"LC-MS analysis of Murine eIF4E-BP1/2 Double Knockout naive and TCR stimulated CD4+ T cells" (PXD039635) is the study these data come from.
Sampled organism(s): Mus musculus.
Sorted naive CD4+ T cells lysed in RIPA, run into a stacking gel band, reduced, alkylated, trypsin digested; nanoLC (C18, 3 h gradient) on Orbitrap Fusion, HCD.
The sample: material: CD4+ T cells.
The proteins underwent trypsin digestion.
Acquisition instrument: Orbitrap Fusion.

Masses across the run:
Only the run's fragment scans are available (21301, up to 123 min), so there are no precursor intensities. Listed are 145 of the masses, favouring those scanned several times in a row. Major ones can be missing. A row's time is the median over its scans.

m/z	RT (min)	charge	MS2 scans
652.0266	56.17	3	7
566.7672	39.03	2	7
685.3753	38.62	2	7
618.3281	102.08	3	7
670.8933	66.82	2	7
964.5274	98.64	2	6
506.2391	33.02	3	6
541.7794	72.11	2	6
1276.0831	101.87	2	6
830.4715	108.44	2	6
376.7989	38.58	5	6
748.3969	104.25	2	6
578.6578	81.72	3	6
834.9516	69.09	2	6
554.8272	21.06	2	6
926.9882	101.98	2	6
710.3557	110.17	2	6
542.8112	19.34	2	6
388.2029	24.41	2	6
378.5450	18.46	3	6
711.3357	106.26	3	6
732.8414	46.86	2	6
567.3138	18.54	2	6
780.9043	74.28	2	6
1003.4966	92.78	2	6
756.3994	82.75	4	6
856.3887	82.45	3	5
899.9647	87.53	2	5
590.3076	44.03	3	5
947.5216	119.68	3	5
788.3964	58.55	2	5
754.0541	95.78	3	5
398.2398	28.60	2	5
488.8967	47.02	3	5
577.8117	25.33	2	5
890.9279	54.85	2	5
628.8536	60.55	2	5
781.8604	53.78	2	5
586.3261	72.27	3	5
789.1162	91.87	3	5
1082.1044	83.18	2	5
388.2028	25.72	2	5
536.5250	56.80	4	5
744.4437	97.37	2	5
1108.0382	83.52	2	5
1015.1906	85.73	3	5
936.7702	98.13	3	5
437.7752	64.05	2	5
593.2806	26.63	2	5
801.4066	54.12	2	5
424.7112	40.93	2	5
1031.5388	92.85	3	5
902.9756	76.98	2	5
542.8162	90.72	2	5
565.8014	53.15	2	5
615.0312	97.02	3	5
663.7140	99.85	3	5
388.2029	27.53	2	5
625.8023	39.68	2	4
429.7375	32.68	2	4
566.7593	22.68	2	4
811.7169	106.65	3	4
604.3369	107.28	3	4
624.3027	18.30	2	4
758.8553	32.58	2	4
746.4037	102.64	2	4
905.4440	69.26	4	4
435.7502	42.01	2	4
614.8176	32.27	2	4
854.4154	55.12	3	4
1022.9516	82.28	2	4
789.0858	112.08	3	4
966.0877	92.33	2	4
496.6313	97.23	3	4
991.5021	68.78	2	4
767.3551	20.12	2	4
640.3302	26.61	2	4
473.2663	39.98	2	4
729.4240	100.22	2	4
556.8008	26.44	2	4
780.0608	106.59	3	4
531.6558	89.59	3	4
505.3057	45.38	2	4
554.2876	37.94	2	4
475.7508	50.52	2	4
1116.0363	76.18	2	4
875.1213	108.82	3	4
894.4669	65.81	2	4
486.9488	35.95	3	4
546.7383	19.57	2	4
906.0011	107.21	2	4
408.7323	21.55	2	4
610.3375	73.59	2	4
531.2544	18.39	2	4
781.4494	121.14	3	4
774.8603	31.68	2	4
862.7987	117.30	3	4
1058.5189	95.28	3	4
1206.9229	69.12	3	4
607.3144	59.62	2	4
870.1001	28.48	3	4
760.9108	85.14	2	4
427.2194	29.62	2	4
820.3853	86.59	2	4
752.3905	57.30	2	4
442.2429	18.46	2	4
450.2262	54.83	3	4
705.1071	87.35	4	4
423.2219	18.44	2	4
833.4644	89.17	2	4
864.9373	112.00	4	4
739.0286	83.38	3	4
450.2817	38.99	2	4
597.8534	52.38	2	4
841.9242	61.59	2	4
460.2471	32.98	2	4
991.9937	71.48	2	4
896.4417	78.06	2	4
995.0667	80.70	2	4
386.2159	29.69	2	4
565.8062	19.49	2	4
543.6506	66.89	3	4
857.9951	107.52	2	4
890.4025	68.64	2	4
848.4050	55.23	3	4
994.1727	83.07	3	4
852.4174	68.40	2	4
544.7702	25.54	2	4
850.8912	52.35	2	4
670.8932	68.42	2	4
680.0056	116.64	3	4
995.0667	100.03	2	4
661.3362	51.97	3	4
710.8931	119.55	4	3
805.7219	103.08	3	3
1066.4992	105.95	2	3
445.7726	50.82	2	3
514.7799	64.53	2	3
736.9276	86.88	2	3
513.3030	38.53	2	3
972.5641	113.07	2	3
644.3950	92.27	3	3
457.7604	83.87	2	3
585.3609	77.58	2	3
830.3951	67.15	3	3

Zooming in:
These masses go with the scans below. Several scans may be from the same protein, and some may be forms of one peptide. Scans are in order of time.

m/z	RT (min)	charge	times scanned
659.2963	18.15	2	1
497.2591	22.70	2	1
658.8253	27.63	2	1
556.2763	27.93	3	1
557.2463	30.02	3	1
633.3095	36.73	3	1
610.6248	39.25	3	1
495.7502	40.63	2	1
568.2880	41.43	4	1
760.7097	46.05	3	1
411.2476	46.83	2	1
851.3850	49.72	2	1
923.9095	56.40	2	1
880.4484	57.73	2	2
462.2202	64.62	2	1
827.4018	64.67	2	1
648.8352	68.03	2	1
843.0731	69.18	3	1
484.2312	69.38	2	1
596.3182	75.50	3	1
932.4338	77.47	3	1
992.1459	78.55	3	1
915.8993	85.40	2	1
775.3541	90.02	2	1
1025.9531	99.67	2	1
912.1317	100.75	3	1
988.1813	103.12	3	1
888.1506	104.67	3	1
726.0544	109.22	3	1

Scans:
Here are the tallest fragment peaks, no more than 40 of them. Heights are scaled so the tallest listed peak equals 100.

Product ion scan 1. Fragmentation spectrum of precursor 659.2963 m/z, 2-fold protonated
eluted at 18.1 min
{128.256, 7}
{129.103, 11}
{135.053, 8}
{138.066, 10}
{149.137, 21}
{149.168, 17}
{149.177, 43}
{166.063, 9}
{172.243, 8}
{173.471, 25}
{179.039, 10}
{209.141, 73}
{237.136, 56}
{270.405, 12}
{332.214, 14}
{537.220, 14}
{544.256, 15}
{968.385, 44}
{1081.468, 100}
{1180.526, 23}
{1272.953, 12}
Peak identities:
968.385 → y9
1081.468 → y10
1180.526 → y11
237.136 → b2
332.214 → b3-H2O
209.141 → a2
Likeliest peptide: HVLTGSADNSC[+58.0055]R
Reliability: probable, 90%

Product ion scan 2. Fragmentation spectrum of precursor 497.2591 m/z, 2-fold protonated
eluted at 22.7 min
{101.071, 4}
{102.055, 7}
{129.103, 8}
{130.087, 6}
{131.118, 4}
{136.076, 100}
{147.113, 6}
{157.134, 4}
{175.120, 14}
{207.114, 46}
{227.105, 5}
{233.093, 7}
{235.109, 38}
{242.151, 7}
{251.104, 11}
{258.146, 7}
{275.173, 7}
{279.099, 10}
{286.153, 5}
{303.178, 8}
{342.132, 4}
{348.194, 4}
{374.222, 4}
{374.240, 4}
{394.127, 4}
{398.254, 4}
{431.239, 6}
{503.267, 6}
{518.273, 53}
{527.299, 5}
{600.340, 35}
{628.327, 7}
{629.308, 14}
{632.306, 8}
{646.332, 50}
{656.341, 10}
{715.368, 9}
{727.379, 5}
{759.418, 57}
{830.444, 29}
Peak identities:
175.120 → y1
303.178 → y2
431.239 → y3
518.273 → y4
646.332 → y5
759.418 → y6
830.444 → y7
235.109 → b2
348.194 → b3
286.153 → y2-NH3
628.327 → y5-H2O
629.308 → y5-NH3
207.114 → a2
242.151 → int. LQ
101.071 → Imm-Q
136.076 → Imm-Y
Likeliest peptide: YALQSQQR
Reliability: confident, 99%
Looks chimeric with: RQLEEAEEEAQR (3+), giving b3 398.254, b4 527.299, y5 632.306, b5 656.341, b6 727.379

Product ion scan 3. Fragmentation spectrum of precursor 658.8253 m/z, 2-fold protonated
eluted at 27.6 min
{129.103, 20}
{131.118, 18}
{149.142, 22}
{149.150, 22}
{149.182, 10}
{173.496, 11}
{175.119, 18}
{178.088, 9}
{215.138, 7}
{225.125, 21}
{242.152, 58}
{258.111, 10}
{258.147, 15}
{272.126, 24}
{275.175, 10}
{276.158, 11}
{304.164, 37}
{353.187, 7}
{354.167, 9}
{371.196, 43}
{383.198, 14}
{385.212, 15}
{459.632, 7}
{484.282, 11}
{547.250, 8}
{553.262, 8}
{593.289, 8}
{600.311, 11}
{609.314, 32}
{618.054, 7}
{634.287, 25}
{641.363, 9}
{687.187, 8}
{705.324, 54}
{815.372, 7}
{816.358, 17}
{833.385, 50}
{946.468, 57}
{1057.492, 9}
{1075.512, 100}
Peak identities:
175.119 → y1
304.164 → y2
547.250 → y4
634.287 → y5
705.324 → y6
833.385 → y7
946.468 → y8
1075.512 → y9
242.152 → b2
371.196 → b3
484.282 → b4
815.372 → y7-H2O
816.358 → y7-NH3
1057.492 → y9-H2O
593.289 → y10-H2O²⁺
225.125 → b2-NH3
353.187 → b3-H2O
354.167 → b3-NH3
258.111 → int. QE
Likeliest peptide: IQELQASQDER
Reliability: confident, 99%

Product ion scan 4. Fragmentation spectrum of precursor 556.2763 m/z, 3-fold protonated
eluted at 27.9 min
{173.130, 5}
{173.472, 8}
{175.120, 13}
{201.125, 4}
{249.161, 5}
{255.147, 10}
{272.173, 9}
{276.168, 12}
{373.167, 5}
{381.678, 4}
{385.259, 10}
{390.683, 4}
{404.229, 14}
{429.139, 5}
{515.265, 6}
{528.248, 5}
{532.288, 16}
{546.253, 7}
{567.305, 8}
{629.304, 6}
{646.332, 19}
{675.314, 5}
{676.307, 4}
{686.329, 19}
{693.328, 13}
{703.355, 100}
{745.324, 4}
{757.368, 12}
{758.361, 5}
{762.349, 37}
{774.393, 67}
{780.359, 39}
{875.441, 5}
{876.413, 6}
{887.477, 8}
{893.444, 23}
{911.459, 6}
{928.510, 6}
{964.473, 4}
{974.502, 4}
Peak identities:
175.120 → y1
276.168 → y2
404.229 → y3
532.288 → y4
646.332 → y5
703.355 → y6
774.393 → y7
887.477 → y8
974.502 → y9
546.253 → b5
693.328 → b6
780.359 → b7
390.683 → b7²⁺
893.444 → b8
964.473 → b9
515.265 → y4-NH3
629.304 → y5-NH3
686.329 → y6-NH3
757.368 → y7-NH3
528.248 → b5-H2O
675.314 → b6-H2O
676.307 → b6-NH3
762.349 → b7-H2O
381.678 → b7-H2O²⁺
875.441 → b8-H2O
876.413 → b8-NH3
173.130 → int. SL-CO
201.125 → int. SL
Likeliest peptide: KENSSFSLAGNQQTR
Reliability: confident, 99%

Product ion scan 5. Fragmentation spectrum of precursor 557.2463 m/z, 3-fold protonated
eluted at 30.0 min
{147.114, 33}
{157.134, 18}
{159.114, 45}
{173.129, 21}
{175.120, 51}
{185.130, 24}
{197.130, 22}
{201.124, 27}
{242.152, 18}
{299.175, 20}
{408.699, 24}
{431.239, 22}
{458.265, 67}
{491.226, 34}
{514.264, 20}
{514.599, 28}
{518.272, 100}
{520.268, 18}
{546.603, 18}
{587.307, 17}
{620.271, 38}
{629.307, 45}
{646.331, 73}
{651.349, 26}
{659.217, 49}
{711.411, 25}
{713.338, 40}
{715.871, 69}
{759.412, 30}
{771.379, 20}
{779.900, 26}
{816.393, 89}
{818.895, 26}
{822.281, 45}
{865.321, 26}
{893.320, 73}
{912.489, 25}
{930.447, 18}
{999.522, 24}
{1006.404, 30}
Against scan 2, this peptide measures about 676.21 Da heavier. Shared peaks include scan 2's y1, y3, y4, y5 and y6.
Peak identities:
175.120 → y1
431.239 → y3
518.272 → y4
646.331 → y5
759.412 → y6
713.338 → y11²⁺
629.307 → y5-NH3
659.217 → b5-H2O
822.281 → b6-H2O
893.320 → b7-H2O
1006.404 → b8-H2O
Likeliest peptide: EDC[+58.0055]DRYALQSQQR
Reliability: confident, 99%
Looks chimeric with: LSGGSPGVPVDK (2+), giving y1 147.114, b2 201.124, y4 458.265, y7 711.411, y10 912.489, y11 999.522

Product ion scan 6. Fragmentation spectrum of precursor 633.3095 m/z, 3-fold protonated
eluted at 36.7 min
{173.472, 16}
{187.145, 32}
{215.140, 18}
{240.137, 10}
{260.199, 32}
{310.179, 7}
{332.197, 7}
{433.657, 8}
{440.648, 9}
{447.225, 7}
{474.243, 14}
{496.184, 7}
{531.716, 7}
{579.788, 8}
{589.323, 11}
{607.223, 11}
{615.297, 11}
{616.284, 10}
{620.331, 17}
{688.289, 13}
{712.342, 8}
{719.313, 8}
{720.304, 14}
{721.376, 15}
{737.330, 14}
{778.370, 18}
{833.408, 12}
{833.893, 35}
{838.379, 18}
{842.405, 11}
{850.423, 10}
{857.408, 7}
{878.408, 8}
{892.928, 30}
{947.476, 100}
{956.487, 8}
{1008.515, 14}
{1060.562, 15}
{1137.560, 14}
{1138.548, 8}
Peak identities:
260.199 → y2
620.331 → y6
721.376 → y7
850.423 → y8
947.476 → y9
474.243 → y9²⁺
1060.562 → y10
778.370 → y14²⁺
842.405 → y15²⁺
892.928 → y16²⁺
215.140 → b2
838.379 → b7
712.342 → y13-NH3²⁺
833.893 → y15-NH3²⁺
187.145 → a2
496.184 → int. DQDH
Likeliest peptide: LTQDQDHLPETSGTDIK
Reliability: confident, 99%
Looks chimeric with: KESYSVYVYK (2+), giving y2 310.179, b7 857.408, b8 956.487, y8 1008.515, y9 1137.560

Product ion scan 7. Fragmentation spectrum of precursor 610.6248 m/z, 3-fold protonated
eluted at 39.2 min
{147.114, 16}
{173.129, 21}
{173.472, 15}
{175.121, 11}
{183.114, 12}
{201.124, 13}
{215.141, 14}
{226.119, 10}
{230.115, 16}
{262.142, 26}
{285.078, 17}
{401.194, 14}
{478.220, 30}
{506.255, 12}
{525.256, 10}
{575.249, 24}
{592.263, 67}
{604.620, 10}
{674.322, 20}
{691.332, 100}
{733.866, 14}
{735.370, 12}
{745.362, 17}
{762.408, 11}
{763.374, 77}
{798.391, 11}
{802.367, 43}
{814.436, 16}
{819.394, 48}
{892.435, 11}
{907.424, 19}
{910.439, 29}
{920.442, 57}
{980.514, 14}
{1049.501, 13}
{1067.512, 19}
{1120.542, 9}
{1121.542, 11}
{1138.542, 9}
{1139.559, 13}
Peak identities:
147.114 → y1
262.142 → y2
478.220 → y4
592.263 → y5
691.332 → y6
819.394 → y7
920.442 → y8
1067.512 → y9
1138.542 → y10
763.374 → b7
910.439 → b8
506.255 → b9²⁺
1139.559 → b10
802.367 → y7-NH3
401.194 → y7-H2O²⁺
1049.501 → y9-H2O
525.256 → y9-H2O²⁺
1120.542 → y10-H2O
575.249 → b5-H2O
674.322 → b6-H2O
745.362 → b7-H2O
892.435 → b8-H2O
1121.542 → b10-H2O
604.620 → parent-H2O³⁺
173.129 → int. TV-CO
183.114 → int. TV-H2O
201.124 → int. TV
230.115 → int. TQ
Likeliest peptide: KTC[+58.0055]TTVAFTQVNSEDK
Reliability: confident, 99%

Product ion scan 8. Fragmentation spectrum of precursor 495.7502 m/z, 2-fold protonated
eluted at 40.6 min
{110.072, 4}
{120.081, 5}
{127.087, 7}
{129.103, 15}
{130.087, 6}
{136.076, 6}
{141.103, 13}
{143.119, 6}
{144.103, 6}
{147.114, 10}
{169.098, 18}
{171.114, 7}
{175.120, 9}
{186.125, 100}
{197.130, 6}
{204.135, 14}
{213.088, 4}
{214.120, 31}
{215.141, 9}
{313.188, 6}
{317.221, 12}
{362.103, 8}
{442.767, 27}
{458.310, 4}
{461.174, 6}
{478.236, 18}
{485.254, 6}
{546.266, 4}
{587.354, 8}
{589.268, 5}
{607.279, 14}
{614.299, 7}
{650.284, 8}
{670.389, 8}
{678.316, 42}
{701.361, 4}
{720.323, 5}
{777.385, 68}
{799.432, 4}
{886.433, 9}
Peak identities:
147.114 → y1
204.135 → y2
317.221 → y3
478.236 → y4
607.279 → y5
678.316 → y6
777.385 → y7
214.120 → b2
313.188 → b3
129.103 → y1-H2O
130.087 → y1-NH3
589.268 → y5-H2O
186.125 → a2
143.119 → int. VA-CO
171.114 → int. VA
362.103 → int. AEC[+58.0055]
461.174 → int. VAEC[+58.0055]
Likeliest peptide: NVVAEC[+58.0055]LGK
Reliability: confident, 99%

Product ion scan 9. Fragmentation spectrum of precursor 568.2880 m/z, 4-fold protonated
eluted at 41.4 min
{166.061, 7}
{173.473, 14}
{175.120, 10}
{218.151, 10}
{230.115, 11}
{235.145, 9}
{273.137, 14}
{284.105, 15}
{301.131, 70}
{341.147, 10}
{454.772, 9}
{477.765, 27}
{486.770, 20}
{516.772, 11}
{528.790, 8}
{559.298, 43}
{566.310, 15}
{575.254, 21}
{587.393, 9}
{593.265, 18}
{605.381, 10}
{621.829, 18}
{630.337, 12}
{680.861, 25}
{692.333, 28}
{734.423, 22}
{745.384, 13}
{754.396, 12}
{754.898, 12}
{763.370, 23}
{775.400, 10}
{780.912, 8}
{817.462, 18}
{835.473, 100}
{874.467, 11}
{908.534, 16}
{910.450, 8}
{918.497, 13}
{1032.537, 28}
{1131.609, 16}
Against scan 7, this peptide measures about 440.27 Da heavier. Shared peaks include that scan's b7. Moved by the same mass: scan 7's y1 to 587.393 (y6 here), y4 to 918.497 (y9 here), y5 to 1032.537 (y10 here), y6 to 1131.609 (y11 here).
Peak identities:
218.151 → y2
587.393 → y6
918.497 → y9
1032.537 → y10
516.772 → y10²⁺
1131.609 → y11
566.310 → y11²⁺
630.337 → y12²⁺
680.861 → y13²⁺
754.396 → y14²⁺
593.265 → b5
692.333 → b6
763.370 → b7
621.829 → y12-NH3²⁺
745.384 → y14-H2O²⁺
780.912 → y15-H2O²⁺
575.254 → b5-H2O
754.898 → y14²⁺ iso1
Likeliest peptide: KTC[+58.0055]TTVAFTQVNSEDKGALAK
Reliability: confident, 99%

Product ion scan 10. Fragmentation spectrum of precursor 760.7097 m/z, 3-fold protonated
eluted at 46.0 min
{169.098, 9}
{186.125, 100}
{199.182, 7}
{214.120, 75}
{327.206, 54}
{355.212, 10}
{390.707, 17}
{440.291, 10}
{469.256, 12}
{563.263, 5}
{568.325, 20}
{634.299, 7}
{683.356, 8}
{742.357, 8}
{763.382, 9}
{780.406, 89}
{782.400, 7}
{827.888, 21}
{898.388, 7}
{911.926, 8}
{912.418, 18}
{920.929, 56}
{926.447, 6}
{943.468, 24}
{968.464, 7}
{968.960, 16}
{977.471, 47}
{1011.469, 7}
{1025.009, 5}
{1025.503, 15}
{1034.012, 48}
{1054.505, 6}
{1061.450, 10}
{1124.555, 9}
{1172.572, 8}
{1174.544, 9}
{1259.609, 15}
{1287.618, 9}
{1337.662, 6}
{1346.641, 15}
Peak identities:
355.212 → y3
469.256 → y4
568.325 → y5
683.356 → y6
780.406 → y7
390.707 → y7²⁺
943.468 → y8
1172.572 → y10
1259.609 → y11
1346.641 → y12
742.357 → y13²⁺
827.888 → y15²⁺
920.929 → y16²⁺
977.471 → y17²⁺
1034.012 → y18²⁺
214.120 → b2
327.206 → b3
440.291 → b4
1337.662 → b12
763.382 → y7-NH3
926.447 → y8-NH3
1054.505 → y9-NH3
911.926 → y16-H2O²⁺
912.418 → y16-NH3²⁺
968.464 → y17-H2O²⁺
968.960 → y17-NH3²⁺
1025.009 → y18-H2O²⁺
1025.503 → y18-NH3²⁺
186.125 → a2
563.263 → int. PDVNH
634.299 → int. PDVNHA
Likeliest peptide: NVIIWGNHSSTQYPDVNHAK
Reliability: confident, 99%

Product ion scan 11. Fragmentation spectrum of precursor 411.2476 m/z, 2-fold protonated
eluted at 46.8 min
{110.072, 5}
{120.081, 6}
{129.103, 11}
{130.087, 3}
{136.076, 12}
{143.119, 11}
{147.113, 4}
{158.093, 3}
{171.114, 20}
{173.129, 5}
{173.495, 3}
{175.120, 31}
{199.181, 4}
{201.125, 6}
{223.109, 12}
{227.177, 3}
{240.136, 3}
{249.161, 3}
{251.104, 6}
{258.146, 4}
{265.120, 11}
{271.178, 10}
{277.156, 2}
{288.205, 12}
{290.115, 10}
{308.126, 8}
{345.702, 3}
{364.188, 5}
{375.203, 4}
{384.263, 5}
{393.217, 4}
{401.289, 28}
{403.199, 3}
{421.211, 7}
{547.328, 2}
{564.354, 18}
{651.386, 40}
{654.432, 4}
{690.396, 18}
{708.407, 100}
Peak identities:
175.120 → y1
288.205 → y2
401.289 → y3
564.354 → y4
651.386 → y5
708.407 → y6
171.114 → b2
258.146 → b3
421.211 → b4
158.093 → y1-NH3
271.178 → y2-NH3
384.263 → y3-NH3
547.328 → y4-NH3
690.396 → y6-H2O
345.702 → y6-H2O²⁺
240.136 → b3-H2O
403.199 → b4-H2O
143.119 → a2
393.217 → a4
199.181 → int. LI-CO
223.109 → int. SY-CO
227.177 → int. LI
249.161 → int. YL-CO
251.104 → int. SY
277.156 → int. YL
290.115 → int. GSY-H2O
308.126 → int. GSY
364.188 → int. SYL
136.076 → Imm-Y
Likeliest peptide: LGSYLIR
Reliability: confident, 99%

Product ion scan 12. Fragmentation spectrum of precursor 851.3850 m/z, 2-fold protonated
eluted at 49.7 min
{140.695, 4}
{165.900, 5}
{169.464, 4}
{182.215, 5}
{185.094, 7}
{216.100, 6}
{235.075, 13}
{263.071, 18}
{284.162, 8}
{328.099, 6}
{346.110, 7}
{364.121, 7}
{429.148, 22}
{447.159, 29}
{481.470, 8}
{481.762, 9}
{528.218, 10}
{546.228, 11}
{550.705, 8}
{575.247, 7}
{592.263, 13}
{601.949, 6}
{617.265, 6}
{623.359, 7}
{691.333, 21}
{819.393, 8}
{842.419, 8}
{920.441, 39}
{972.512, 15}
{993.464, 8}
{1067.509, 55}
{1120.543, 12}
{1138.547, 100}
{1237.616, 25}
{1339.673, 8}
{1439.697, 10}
Relative to scan 7, this peptide measures about 128.10 Da lighter. Shared peaks include scan 7's y5, y6, y7, y8, y9 and y10.
Peak identities:
592.263 → y5
691.333 → y6
819.393 → y7
920.441 → y8
1067.509 → y9
1138.547 → y10
1237.616 → y11
263.071 → b2
364.121 → b3
1120.543 → y10-H2O
346.110 → b3-H2O
447.159 → b4-H2O
546.228 → b5-H2O
617.265 → b6-H2O
235.075 → a2
Likeliest peptide: TC[+58.0055]TTVAFTQVNSEDK
Reliability: confident, 99%

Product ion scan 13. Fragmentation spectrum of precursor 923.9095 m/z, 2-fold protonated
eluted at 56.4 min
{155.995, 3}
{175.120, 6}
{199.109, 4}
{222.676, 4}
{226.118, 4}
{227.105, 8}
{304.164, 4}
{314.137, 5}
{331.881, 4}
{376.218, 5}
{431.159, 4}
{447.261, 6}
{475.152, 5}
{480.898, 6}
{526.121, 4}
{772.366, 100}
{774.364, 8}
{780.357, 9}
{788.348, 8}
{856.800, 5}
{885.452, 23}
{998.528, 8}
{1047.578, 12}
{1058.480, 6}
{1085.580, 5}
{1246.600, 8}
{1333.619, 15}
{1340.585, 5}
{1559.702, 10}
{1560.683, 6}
Peak identities:
175.120 → y1
304.164 → y2
772.366 → y6
885.452 → y7
998.528 → y8
1085.580 → y9
1246.600 → y10
1333.619 → y11
1559.702 → y13
780.357 → y13²⁺
199.109 → int. TP
226.118 → int. PQ
227.105 → int. PE
314.137 → int. PES
475.152 → int. PESC[+58.0055]
Likeliest peptide: DATPESC[+58.0055]SLLPQNEER
Reliability: probable, 90%

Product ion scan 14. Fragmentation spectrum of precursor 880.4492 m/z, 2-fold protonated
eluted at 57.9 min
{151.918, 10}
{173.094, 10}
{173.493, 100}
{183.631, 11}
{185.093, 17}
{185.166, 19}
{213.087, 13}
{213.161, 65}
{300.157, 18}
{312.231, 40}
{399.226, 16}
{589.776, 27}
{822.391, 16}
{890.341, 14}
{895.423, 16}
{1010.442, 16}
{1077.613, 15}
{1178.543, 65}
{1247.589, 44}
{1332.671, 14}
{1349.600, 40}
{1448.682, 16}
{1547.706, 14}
Peak identities:
895.423 → y8
1010.442 → y9
1178.543 → y11
589.776 → y11²⁺
1349.600 → y13
1448.682 → y14
213.161 → b2
312.231 → b3
822.391 → y16-NH3²⁺
185.166 → a2
173.094 → int. TA
Likeliest peptide: VIVVGNPAN[+0.9840]TNC[+58.0055]LTASK
Reliability: probable, 85%
Lower-ranked matches: anything else (unlikely, 15%)

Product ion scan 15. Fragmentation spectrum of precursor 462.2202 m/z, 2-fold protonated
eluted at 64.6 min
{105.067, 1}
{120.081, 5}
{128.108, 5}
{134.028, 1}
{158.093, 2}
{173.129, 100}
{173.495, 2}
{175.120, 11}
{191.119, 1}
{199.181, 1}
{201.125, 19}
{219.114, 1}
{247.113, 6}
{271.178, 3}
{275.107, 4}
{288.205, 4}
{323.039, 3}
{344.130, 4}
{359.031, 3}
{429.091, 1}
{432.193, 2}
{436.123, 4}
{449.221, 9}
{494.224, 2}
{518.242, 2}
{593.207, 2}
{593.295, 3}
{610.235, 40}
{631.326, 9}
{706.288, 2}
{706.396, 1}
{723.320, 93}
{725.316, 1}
Peak identities:
175.120 → y1
288.205 → y2
449.221 → y3
610.235 → y4
723.320 → y5
201.125 → b2
158.093 → y1-NH3
271.178 → y2-NH3
432.193 → y3-NH3
593.207 → y4-NH3
706.288 → y5-NH3
173.129 → a2
247.113 → int. LC[+58.0055]-CO
275.107 → int. LC[+58.0055]
323.039 → int. C[+58.0055]C[+58.0055]
436.123 → int. LC[+58.0055]C[+58.0055]
Likeliest peptide: SILC[+58.0055]C[+58.0055]LR
Reliability: probable, 95%

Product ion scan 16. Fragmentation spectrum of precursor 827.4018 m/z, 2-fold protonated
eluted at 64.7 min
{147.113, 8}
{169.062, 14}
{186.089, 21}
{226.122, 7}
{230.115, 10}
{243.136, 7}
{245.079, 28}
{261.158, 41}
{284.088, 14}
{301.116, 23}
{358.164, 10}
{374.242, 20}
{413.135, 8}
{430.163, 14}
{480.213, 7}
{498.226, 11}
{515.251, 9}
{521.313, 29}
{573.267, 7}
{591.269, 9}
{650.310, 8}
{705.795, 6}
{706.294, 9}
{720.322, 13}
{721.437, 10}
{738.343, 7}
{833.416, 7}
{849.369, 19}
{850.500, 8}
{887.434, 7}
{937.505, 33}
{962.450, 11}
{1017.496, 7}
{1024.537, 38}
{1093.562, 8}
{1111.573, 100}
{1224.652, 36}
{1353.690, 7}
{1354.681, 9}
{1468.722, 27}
Peak identities:
147.113 → y1
261.158 → y2
374.242 → y3
521.313 → y4
721.437 → y6
937.505 → y8
1024.537 → y9
1111.573 → y10
1224.652 → y11
1353.690 → y12
1468.722 → y13
186.089 → b2
301.116 → b3
430.163 → b4
1093.562 → y10-H2O
169.062 → b2-NH3
284.088 → b3-NH3
413.135 → b4-NH3
243.136 → int. EL
245.079 → int. DE
358.164 → int. DEL
Likeliest peptide: GQDELSSSESLFINK
Reliability: confident, 99%

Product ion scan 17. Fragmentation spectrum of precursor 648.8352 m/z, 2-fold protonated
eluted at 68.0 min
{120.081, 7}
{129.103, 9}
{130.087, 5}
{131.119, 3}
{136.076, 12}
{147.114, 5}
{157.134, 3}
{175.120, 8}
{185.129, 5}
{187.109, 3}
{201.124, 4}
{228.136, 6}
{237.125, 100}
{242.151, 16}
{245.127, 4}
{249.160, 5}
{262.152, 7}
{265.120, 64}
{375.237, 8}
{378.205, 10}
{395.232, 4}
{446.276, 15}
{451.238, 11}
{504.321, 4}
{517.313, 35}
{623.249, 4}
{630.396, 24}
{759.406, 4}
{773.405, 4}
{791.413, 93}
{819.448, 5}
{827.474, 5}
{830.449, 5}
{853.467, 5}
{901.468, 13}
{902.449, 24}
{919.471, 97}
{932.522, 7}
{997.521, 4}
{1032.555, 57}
Peak identities:
175.120 → y1
262.152 → y2
375.237 → y3
446.276 → y4
517.313 → y5
630.396 → y6
791.413 → y7
919.471 → y8
1032.555 → y9
265.120 → b2
378.205 → b3
245.127 → y2-NH3
773.405 → y7-H2O
901.468 → y8-H2O
902.449 → y8-NH3
451.238 → y8-H2O²⁺
237.125 → a2
157.134 → int. IA-CO
185.129 → int. IA
201.124 → int. IS
242.151 → int. IQ
136.076 → Imm-Y
Likeliest peptide: TYIQC[+58.0055]IAAISR
Reliability: confident, 99%

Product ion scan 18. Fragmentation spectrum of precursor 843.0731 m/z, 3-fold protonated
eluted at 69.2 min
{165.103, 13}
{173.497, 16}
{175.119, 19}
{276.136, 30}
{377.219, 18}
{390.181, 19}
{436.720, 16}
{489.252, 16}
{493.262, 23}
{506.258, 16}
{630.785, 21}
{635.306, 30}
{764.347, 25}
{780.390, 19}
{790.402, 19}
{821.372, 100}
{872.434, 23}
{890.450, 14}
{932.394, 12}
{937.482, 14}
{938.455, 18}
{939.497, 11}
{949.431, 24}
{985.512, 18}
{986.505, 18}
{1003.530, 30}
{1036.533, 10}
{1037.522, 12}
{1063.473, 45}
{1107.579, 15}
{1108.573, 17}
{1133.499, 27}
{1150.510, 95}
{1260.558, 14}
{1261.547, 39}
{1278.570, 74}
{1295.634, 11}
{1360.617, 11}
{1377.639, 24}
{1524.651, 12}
Peak identities:
175.119 → y1
377.219 → y3
506.258 → y4
635.306 → y5
764.347 → y6
821.372 → y7
949.431 → y8
1063.473 → y9
1150.510 → y10
1278.570 → y11
1377.639 → y12
276.136 → b2
390.181 → b3
489.252 → b4
890.450 → b8
1003.530 → b9
932.394 → y8-NH3
1260.558 → y11-H2O
1261.547 → y11-NH3
630.785 → y11-H2O²⁺
1360.617 → y12-NH3
872.434 → b8-H2O
985.512 → b9-H2O
986.505 → b9-NH3
Likeliest peptide: FQNVNSVTLFVQSNQGEEETTR
Reliability: confident, 99%

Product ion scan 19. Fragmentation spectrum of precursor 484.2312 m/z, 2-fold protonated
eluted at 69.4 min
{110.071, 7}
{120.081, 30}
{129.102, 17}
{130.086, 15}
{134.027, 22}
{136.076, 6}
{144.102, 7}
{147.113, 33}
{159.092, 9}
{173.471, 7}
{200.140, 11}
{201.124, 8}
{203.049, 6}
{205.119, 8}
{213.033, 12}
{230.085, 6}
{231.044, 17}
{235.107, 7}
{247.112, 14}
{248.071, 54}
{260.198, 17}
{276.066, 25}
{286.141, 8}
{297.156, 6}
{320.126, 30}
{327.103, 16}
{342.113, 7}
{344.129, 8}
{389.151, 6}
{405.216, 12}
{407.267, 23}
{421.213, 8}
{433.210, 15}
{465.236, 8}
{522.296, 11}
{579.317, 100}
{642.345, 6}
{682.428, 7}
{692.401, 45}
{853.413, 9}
Peak identities:
147.113 → y1
260.198 → y2
407.267 → y3
522.296 → y4
579.317 → y5
692.401 → y6
853.413 → y7
276.066 → b2
389.151 → b3
129.102 → y1-H2O
130.086 → y1-NH3
248.071 → a2
286.141 → int. IGD
320.126 → int. GDF
433.210 → int. IGDF
120.081 → Imm-F
Likeliest peptide: NC[+58.0055]IGDFLK
Reliability: confident, 99%

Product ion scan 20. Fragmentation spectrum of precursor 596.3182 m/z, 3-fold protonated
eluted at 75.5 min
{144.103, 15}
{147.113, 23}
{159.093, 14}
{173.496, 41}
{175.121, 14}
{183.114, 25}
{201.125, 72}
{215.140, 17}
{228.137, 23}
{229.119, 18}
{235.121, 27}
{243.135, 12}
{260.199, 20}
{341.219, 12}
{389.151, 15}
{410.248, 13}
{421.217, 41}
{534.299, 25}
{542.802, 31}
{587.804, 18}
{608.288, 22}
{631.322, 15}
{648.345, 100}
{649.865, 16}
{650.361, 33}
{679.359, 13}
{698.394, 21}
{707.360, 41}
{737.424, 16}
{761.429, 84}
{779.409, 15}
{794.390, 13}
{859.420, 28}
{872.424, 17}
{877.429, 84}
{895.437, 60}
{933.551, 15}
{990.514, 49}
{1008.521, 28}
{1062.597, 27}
Peak identities:
147.113 → y1
260.199 → y2
421.217 → y3
534.299 → y4
648.345 → y5
761.429 → y6
1062.597 → y9
649.865 → y11²⁺
698.394 → y12²⁺
229.119 → b2
631.322 → y5-NH3
608.288 → b5-H2O
707.360 → b6-H2O
794.390 → b7-H2O
895.437 → b8-H2O
1008.521 → b9-H2O
201.125 → a2
215.140 → int. TI
228.137 → int. IN
235.121 → int. PH
341.219 → int. IIN
389.151 → int. NIC[+58.0055]
Likeliest peptide: EVYPHVSTIINIC[+58.0055]LK
Reliability: confident, 99%

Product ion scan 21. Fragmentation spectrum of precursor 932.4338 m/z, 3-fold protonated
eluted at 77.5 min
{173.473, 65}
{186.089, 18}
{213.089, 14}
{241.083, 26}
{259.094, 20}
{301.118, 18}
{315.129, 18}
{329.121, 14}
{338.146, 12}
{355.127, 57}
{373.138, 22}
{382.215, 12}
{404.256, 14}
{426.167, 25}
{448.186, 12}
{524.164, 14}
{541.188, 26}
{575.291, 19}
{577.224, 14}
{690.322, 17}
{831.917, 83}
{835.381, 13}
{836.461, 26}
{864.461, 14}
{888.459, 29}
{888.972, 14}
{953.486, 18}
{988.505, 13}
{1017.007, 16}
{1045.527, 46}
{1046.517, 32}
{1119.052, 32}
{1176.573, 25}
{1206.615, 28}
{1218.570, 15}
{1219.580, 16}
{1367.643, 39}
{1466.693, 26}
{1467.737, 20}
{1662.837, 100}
Peak identities:
404.256 → y3
836.461 → y7
575.291 → y10²⁺
1206.615 → y11
1367.643 → y12
1466.693 → y13
1662.837 → y15
831.917 → y15²⁺
888.459 → y16²⁺
988.505 → y18²⁺
1017.007 → y19²⁺
1045.527 → y20²⁺
1119.052 → y21²⁺
1176.573 → y22²⁺
259.094 → b2
373.138 → b3
241.083 → b2-H2O
355.127 → b3-H2O
426.167 → b4-H2O
541.188 → b5-H2O
186.089 → int. NA
301.118 → int. NAD
448.186 → int. NADF
Likeliest peptide: EENADFGGAELPVVC[+58.0055]GNAQGFLDKEK
Reliability: confident, 99%

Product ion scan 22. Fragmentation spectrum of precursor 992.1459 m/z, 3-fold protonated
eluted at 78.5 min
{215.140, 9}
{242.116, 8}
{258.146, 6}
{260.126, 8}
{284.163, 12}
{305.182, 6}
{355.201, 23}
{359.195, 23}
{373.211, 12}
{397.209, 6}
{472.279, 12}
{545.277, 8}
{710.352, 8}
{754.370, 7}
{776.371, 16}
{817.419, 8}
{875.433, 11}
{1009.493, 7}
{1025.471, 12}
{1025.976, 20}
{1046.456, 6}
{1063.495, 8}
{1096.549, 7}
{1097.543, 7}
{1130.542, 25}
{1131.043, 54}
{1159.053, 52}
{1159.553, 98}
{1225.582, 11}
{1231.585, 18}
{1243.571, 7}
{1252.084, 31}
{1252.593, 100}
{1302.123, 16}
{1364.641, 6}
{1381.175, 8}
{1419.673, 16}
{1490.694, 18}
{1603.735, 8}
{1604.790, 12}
Peak identities:
305.182 → y3
710.352 → y6
1009.493 → y9
1096.549 → y10
1225.582 → y11
1419.673 → y13
1490.694 → y14
1025.471 → y19²⁺
1130.542 → y21²⁺
1159.053 → y22²⁺
1252.084 → y23²⁺
215.140 → b2
373.211 → b4
472.279 → b5
875.433 → b17²⁺
1243.571 → y23-NH3²⁺
284.163 → b3-H2O
355.201 → b4-H2O
242.116 → int. TSA-H2O
258.146 → int. SAV
260.126 → int. TSA
359.195 → int. TSAV
397.209 → int. PLGE
1025.976 → y19²⁺ iso1
1097.543 → y10 iso1
1131.043 → y21²⁺ iso1
1159.553 → y22²⁺ iso1
Likeliest peptide: ITSAVWGPLGEC[+58.0055]VIAGHESGELNQYSAK
Reliability: probable, 90%

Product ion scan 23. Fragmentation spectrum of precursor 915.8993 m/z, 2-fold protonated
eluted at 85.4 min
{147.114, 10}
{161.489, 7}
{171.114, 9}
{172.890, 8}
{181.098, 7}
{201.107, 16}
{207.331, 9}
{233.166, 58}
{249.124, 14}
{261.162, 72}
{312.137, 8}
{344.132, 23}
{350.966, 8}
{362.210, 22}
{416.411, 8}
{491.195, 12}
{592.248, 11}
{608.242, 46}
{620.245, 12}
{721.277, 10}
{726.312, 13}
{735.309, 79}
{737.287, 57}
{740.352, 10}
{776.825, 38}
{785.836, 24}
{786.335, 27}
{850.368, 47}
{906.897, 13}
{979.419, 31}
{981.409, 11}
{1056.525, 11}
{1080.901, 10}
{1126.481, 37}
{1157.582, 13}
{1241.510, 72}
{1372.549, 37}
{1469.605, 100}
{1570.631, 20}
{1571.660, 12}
Peak identities:
147.114 → y1
608.242 → y5
737.287 → y6
850.368 → y7
979.419 → y8
1126.481 → y9
1241.510 → y10
1372.549 → y11
1469.605 → y12
735.309 → y12²⁺
1570.631 → y13
785.836 → y13²⁺
261.162 → b2
362.210 → b3
726.312 → y12-H2O²⁺
776.825 → y13-H2O²⁺
233.166 → a2
906.897 → parent-H2O²⁺
249.124 → int. FT
344.132 → int. PMD
620.245 → int. PMDFE
786.335 → y13²⁺ iso1
Likeliest peptide: LFTPMDFEIEGNC[+58.0055]EK
Reliability: confident, 99%

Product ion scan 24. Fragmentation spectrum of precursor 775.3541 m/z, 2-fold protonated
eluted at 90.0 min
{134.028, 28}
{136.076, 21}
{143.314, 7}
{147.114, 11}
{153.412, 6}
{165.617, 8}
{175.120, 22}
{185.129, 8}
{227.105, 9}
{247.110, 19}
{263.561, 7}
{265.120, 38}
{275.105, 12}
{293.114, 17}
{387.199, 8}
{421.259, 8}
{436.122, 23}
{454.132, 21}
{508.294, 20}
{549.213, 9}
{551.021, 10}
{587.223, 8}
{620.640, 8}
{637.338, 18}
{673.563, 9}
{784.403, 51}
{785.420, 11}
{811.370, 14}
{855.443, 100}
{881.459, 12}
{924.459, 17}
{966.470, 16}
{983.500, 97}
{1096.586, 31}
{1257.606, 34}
Peak identities:
175.120 → y1
421.259 → y3
508.294 → y4
637.338 → y5
784.403 → y6
855.443 → y7
983.500 → y8
1096.586 → y9
1257.606 → y10
293.114 → b2
454.132 → b3
966.470 → y8-NH3
275.105 → b2-H2O
436.122 → b3-H2O
549.213 → b4-H2O
265.120 → a2
136.076 → Imm-Y
Likeliest peptide: EYC[+58.0055]IQAFESFVR
Reliability: confident, 99%

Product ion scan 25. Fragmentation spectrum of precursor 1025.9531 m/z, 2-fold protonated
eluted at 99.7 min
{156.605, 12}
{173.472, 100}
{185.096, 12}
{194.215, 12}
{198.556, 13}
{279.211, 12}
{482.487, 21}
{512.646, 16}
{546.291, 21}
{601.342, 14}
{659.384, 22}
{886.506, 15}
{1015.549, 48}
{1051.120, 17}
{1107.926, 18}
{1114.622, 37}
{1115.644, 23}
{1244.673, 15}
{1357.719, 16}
Peak identities:
546.291 → y4
659.384 → y5
886.506 → y7
1015.549 → y8
1114.622 → y9
1357.719 → y11
Likeliest peptide: LEC[+58.0055]C[+58.0055]ENEVENIIEEIR
Reliability: probable, 90%

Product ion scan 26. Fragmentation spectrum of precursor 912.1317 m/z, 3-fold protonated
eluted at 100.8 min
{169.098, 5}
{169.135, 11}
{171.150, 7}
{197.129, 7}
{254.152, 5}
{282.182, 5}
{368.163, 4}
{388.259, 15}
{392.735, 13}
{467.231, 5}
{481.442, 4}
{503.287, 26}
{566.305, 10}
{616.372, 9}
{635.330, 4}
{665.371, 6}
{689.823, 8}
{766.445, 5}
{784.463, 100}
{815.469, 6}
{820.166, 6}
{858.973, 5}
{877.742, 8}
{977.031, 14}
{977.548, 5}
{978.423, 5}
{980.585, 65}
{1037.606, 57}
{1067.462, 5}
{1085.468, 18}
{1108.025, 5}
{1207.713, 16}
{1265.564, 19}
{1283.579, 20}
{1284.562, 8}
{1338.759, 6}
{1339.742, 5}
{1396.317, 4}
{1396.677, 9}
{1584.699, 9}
Peak identities:
388.259 → y4
503.287 → y5
616.372 → y6
784.463 → y8
392.735 → y8²⁺
980.585 → y10
1037.606 → y11
1207.713 → y13
1338.759 → y14
566.305 → b5
665.371 → b6
1085.468 → b10
1283.579 → b12
1067.462 → b10-H2O
1265.564 → b12-H2O
171.150 → a2
169.098 → int. PA
169.135 → int. PV-CO
197.129 → int. PV
254.152 → int. GPV
282.182 → int. PAI
368.163 → int. GYF
467.231 → int. VGYF
Likeliest peptide: VVGYFVSGC[+58.0055]DPTIMGIGPVPAIN[+0.9840]GALK
Reliability: confident, 99%

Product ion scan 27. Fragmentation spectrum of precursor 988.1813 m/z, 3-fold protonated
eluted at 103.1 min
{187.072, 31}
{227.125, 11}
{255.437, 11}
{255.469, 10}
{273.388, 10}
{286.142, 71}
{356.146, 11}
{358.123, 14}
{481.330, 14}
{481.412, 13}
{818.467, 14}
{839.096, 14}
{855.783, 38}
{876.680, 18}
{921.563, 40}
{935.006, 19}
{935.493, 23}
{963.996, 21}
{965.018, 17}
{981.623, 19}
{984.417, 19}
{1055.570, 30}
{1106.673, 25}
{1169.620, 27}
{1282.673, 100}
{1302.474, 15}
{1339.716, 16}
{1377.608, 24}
Peak identities:
921.563 → y7
1106.673 → y9
1055.570 → y18²⁺
1169.620 → y20²⁺
1282.673 → y22²⁺
187.072 → b2
286.142 → b3
356.146 → int. PEE
Likeliest peptide: GEVLPEEVTEESLEESVGKPLYLIFR
Reliability: probable, 90%

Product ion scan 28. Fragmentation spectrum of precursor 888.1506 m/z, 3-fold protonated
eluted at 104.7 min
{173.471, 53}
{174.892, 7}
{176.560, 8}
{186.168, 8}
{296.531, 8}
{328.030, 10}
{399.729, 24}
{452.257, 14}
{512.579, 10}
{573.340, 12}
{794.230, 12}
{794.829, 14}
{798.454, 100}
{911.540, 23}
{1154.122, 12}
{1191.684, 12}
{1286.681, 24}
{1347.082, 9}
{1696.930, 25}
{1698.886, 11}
Peak identities:
573.340 → y5
798.454 → y7
399.729 → y7²⁺
911.540 → y8
1286.681 → y11
1696.930 → y15
1154.122 → y20²⁺
452.257 → b5-NH3
Likeliest peptide: QGGLLVNFHPSILTC[+58.0055]LLPQLTSPR
Reliability: probable, 90%

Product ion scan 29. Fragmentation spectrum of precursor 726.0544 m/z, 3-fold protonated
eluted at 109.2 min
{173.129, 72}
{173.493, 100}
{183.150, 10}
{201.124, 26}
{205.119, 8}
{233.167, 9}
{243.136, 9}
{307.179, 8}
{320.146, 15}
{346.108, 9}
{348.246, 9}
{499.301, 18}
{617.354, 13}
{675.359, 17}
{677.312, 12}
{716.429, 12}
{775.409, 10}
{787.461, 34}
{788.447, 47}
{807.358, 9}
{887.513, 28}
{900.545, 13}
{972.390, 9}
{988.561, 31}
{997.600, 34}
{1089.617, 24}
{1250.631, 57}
Peak identities:
617.354 → y5
716.429 → y6
787.461 → y7
900.545 → y8
997.600 → y9
499.301 → y9²⁺
677.312 → b6
807.358 → b7-NH3
Likeliest peptide: MNFANVFIGANPLAVDLLEK
Reliability: probable, 90%

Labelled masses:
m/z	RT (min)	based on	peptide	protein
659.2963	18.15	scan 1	HVLTGSADNSC[+58.0055]R	Eif3i
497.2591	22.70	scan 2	YALQSQQR	Acaa2
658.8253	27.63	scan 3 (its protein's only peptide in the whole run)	IQELQASQDER	Mad1l1 (rests on one peptide)
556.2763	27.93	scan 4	KENSSFSLAGNQQTR	Sp100
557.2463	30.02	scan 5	EDC[+58.0055]DRYALQSQQR	Acaa2
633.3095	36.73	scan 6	LTQDQDHLPETSGTDIK	Mndal
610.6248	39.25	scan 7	KTC[+58.0055]TTVAFTQVNSEDK	Rpl7a
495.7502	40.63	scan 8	NVVAEC[+58.0055]LGK	Cand1
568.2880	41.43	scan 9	KTC[+58.0055]TTVAFTQVNSEDKGALAK	Rpl7a
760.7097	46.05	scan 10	NVIIWGNHSSTQYPDVNHAK	Mdh1
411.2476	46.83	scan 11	LGSYLIR	Sp100
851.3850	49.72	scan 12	TC[+58.0055]TTVAFTQVNSEDK	Rpl7a
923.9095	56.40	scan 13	DATPESC[+58.0055]SLLPQNEER	Sp100
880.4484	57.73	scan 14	VIVVGNPAN[+0.9840]TNC[+58.0055]LTASK	Mdh1
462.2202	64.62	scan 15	SILC[+58.0055]C[+58.0055]LR	Ptges3
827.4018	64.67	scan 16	GQDELSSSESLFINK	Mndal (or a close relative)
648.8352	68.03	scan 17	TYIQC[+58.0055]IAAISR	Cand1
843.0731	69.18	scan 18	FQNVNSVTLFVQSNQGEEETTR	Txnl1
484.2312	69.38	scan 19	NC[+58.0055]IGDFLK	Cand1
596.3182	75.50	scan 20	EVYPHVSTIINIC[+58.0055]LK	Cand1
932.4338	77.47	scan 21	EENADFGGAELPVVC[+58.0055]GNAQGFLDKEK	Sp100
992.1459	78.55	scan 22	ITSAVWGPLGEC[+58.0055]VIAGHESGELNQYSAK	Eif3i
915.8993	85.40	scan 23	LFTPMDFEIEGNC[+58.0055]EK	Sp100
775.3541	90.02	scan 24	EYC[+58.0055]IQAFESFVR	Cand1
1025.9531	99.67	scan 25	LEC[+58.0055]C[+58.0055]ENEVENIIEEIR	Nub1
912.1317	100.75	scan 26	VVGYFVSGC[+58.0055]DPTIMGIGPVPAIN[+0.9840]GALK	Acaa2
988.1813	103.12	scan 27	GEVLPEEVTEESLEESVGKPLYLIFR	Ints3
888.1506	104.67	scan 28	QGGLLVNFHPSILTC[+58.0055]LLPQLTSPR	Cand1
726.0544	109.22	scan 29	MNFANVFIGANPLAVDLLEK	Mapk14

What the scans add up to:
- Scans 1 and 22: 2 peptides of Eukaryotic translation initiation factor 3 subunit I (Eif3i, Q9QZD9). These scans cover residues 66-77 and 149-176 of its 325 residues.
- Scans 2, 5 and 26: 3 peptides of 3-ketoacyl-CoA thiolase, mitochondrial (Acaa2, Q8BWT1). These scans cover residues 177-189 and 279-305 of its 397 residues.
- Scans 4, 11, 13, 21 and 23: 5 peptides of Nuclear autoantigen Sp-100 (Sp100, O35892). These scans cover residues 207-222, 244-258, 336-342, 378-403 and 420-434 of its 482 residues.
- Scans 6 and 16: 2 peptides of Myeloid cell nuclear differentiation antigen-like protein (Mndal, D0QMC3). These scans cover residues 104-118 and 145-161 of its 538 residues. 1 of the peptides could also come from a close relative.
- Scans 7, 9 and 12: 3 peptides of Large ribosomal subunit protein eL8 (Rpl7a, P12970). These scans cover residues 197-217 of its 266 residues.
- Scans 8, 17, 19, 20, 24 and 28: 6 peptides of Cullin-associated NEDD8-dissociated protein 1 (Cand1, Q6ZQ38). These scans cover residues 165-188, 233-243, 273-284, 289-303, 949-957 and 1006-1013 of its 1230 residues.
- Scans 10 and 14: 2 peptides of Malate dehydrogenase, cytoplasmic (Mdh1, P14152). These scans cover residues 126-142 and 180-199 of its 334 residues.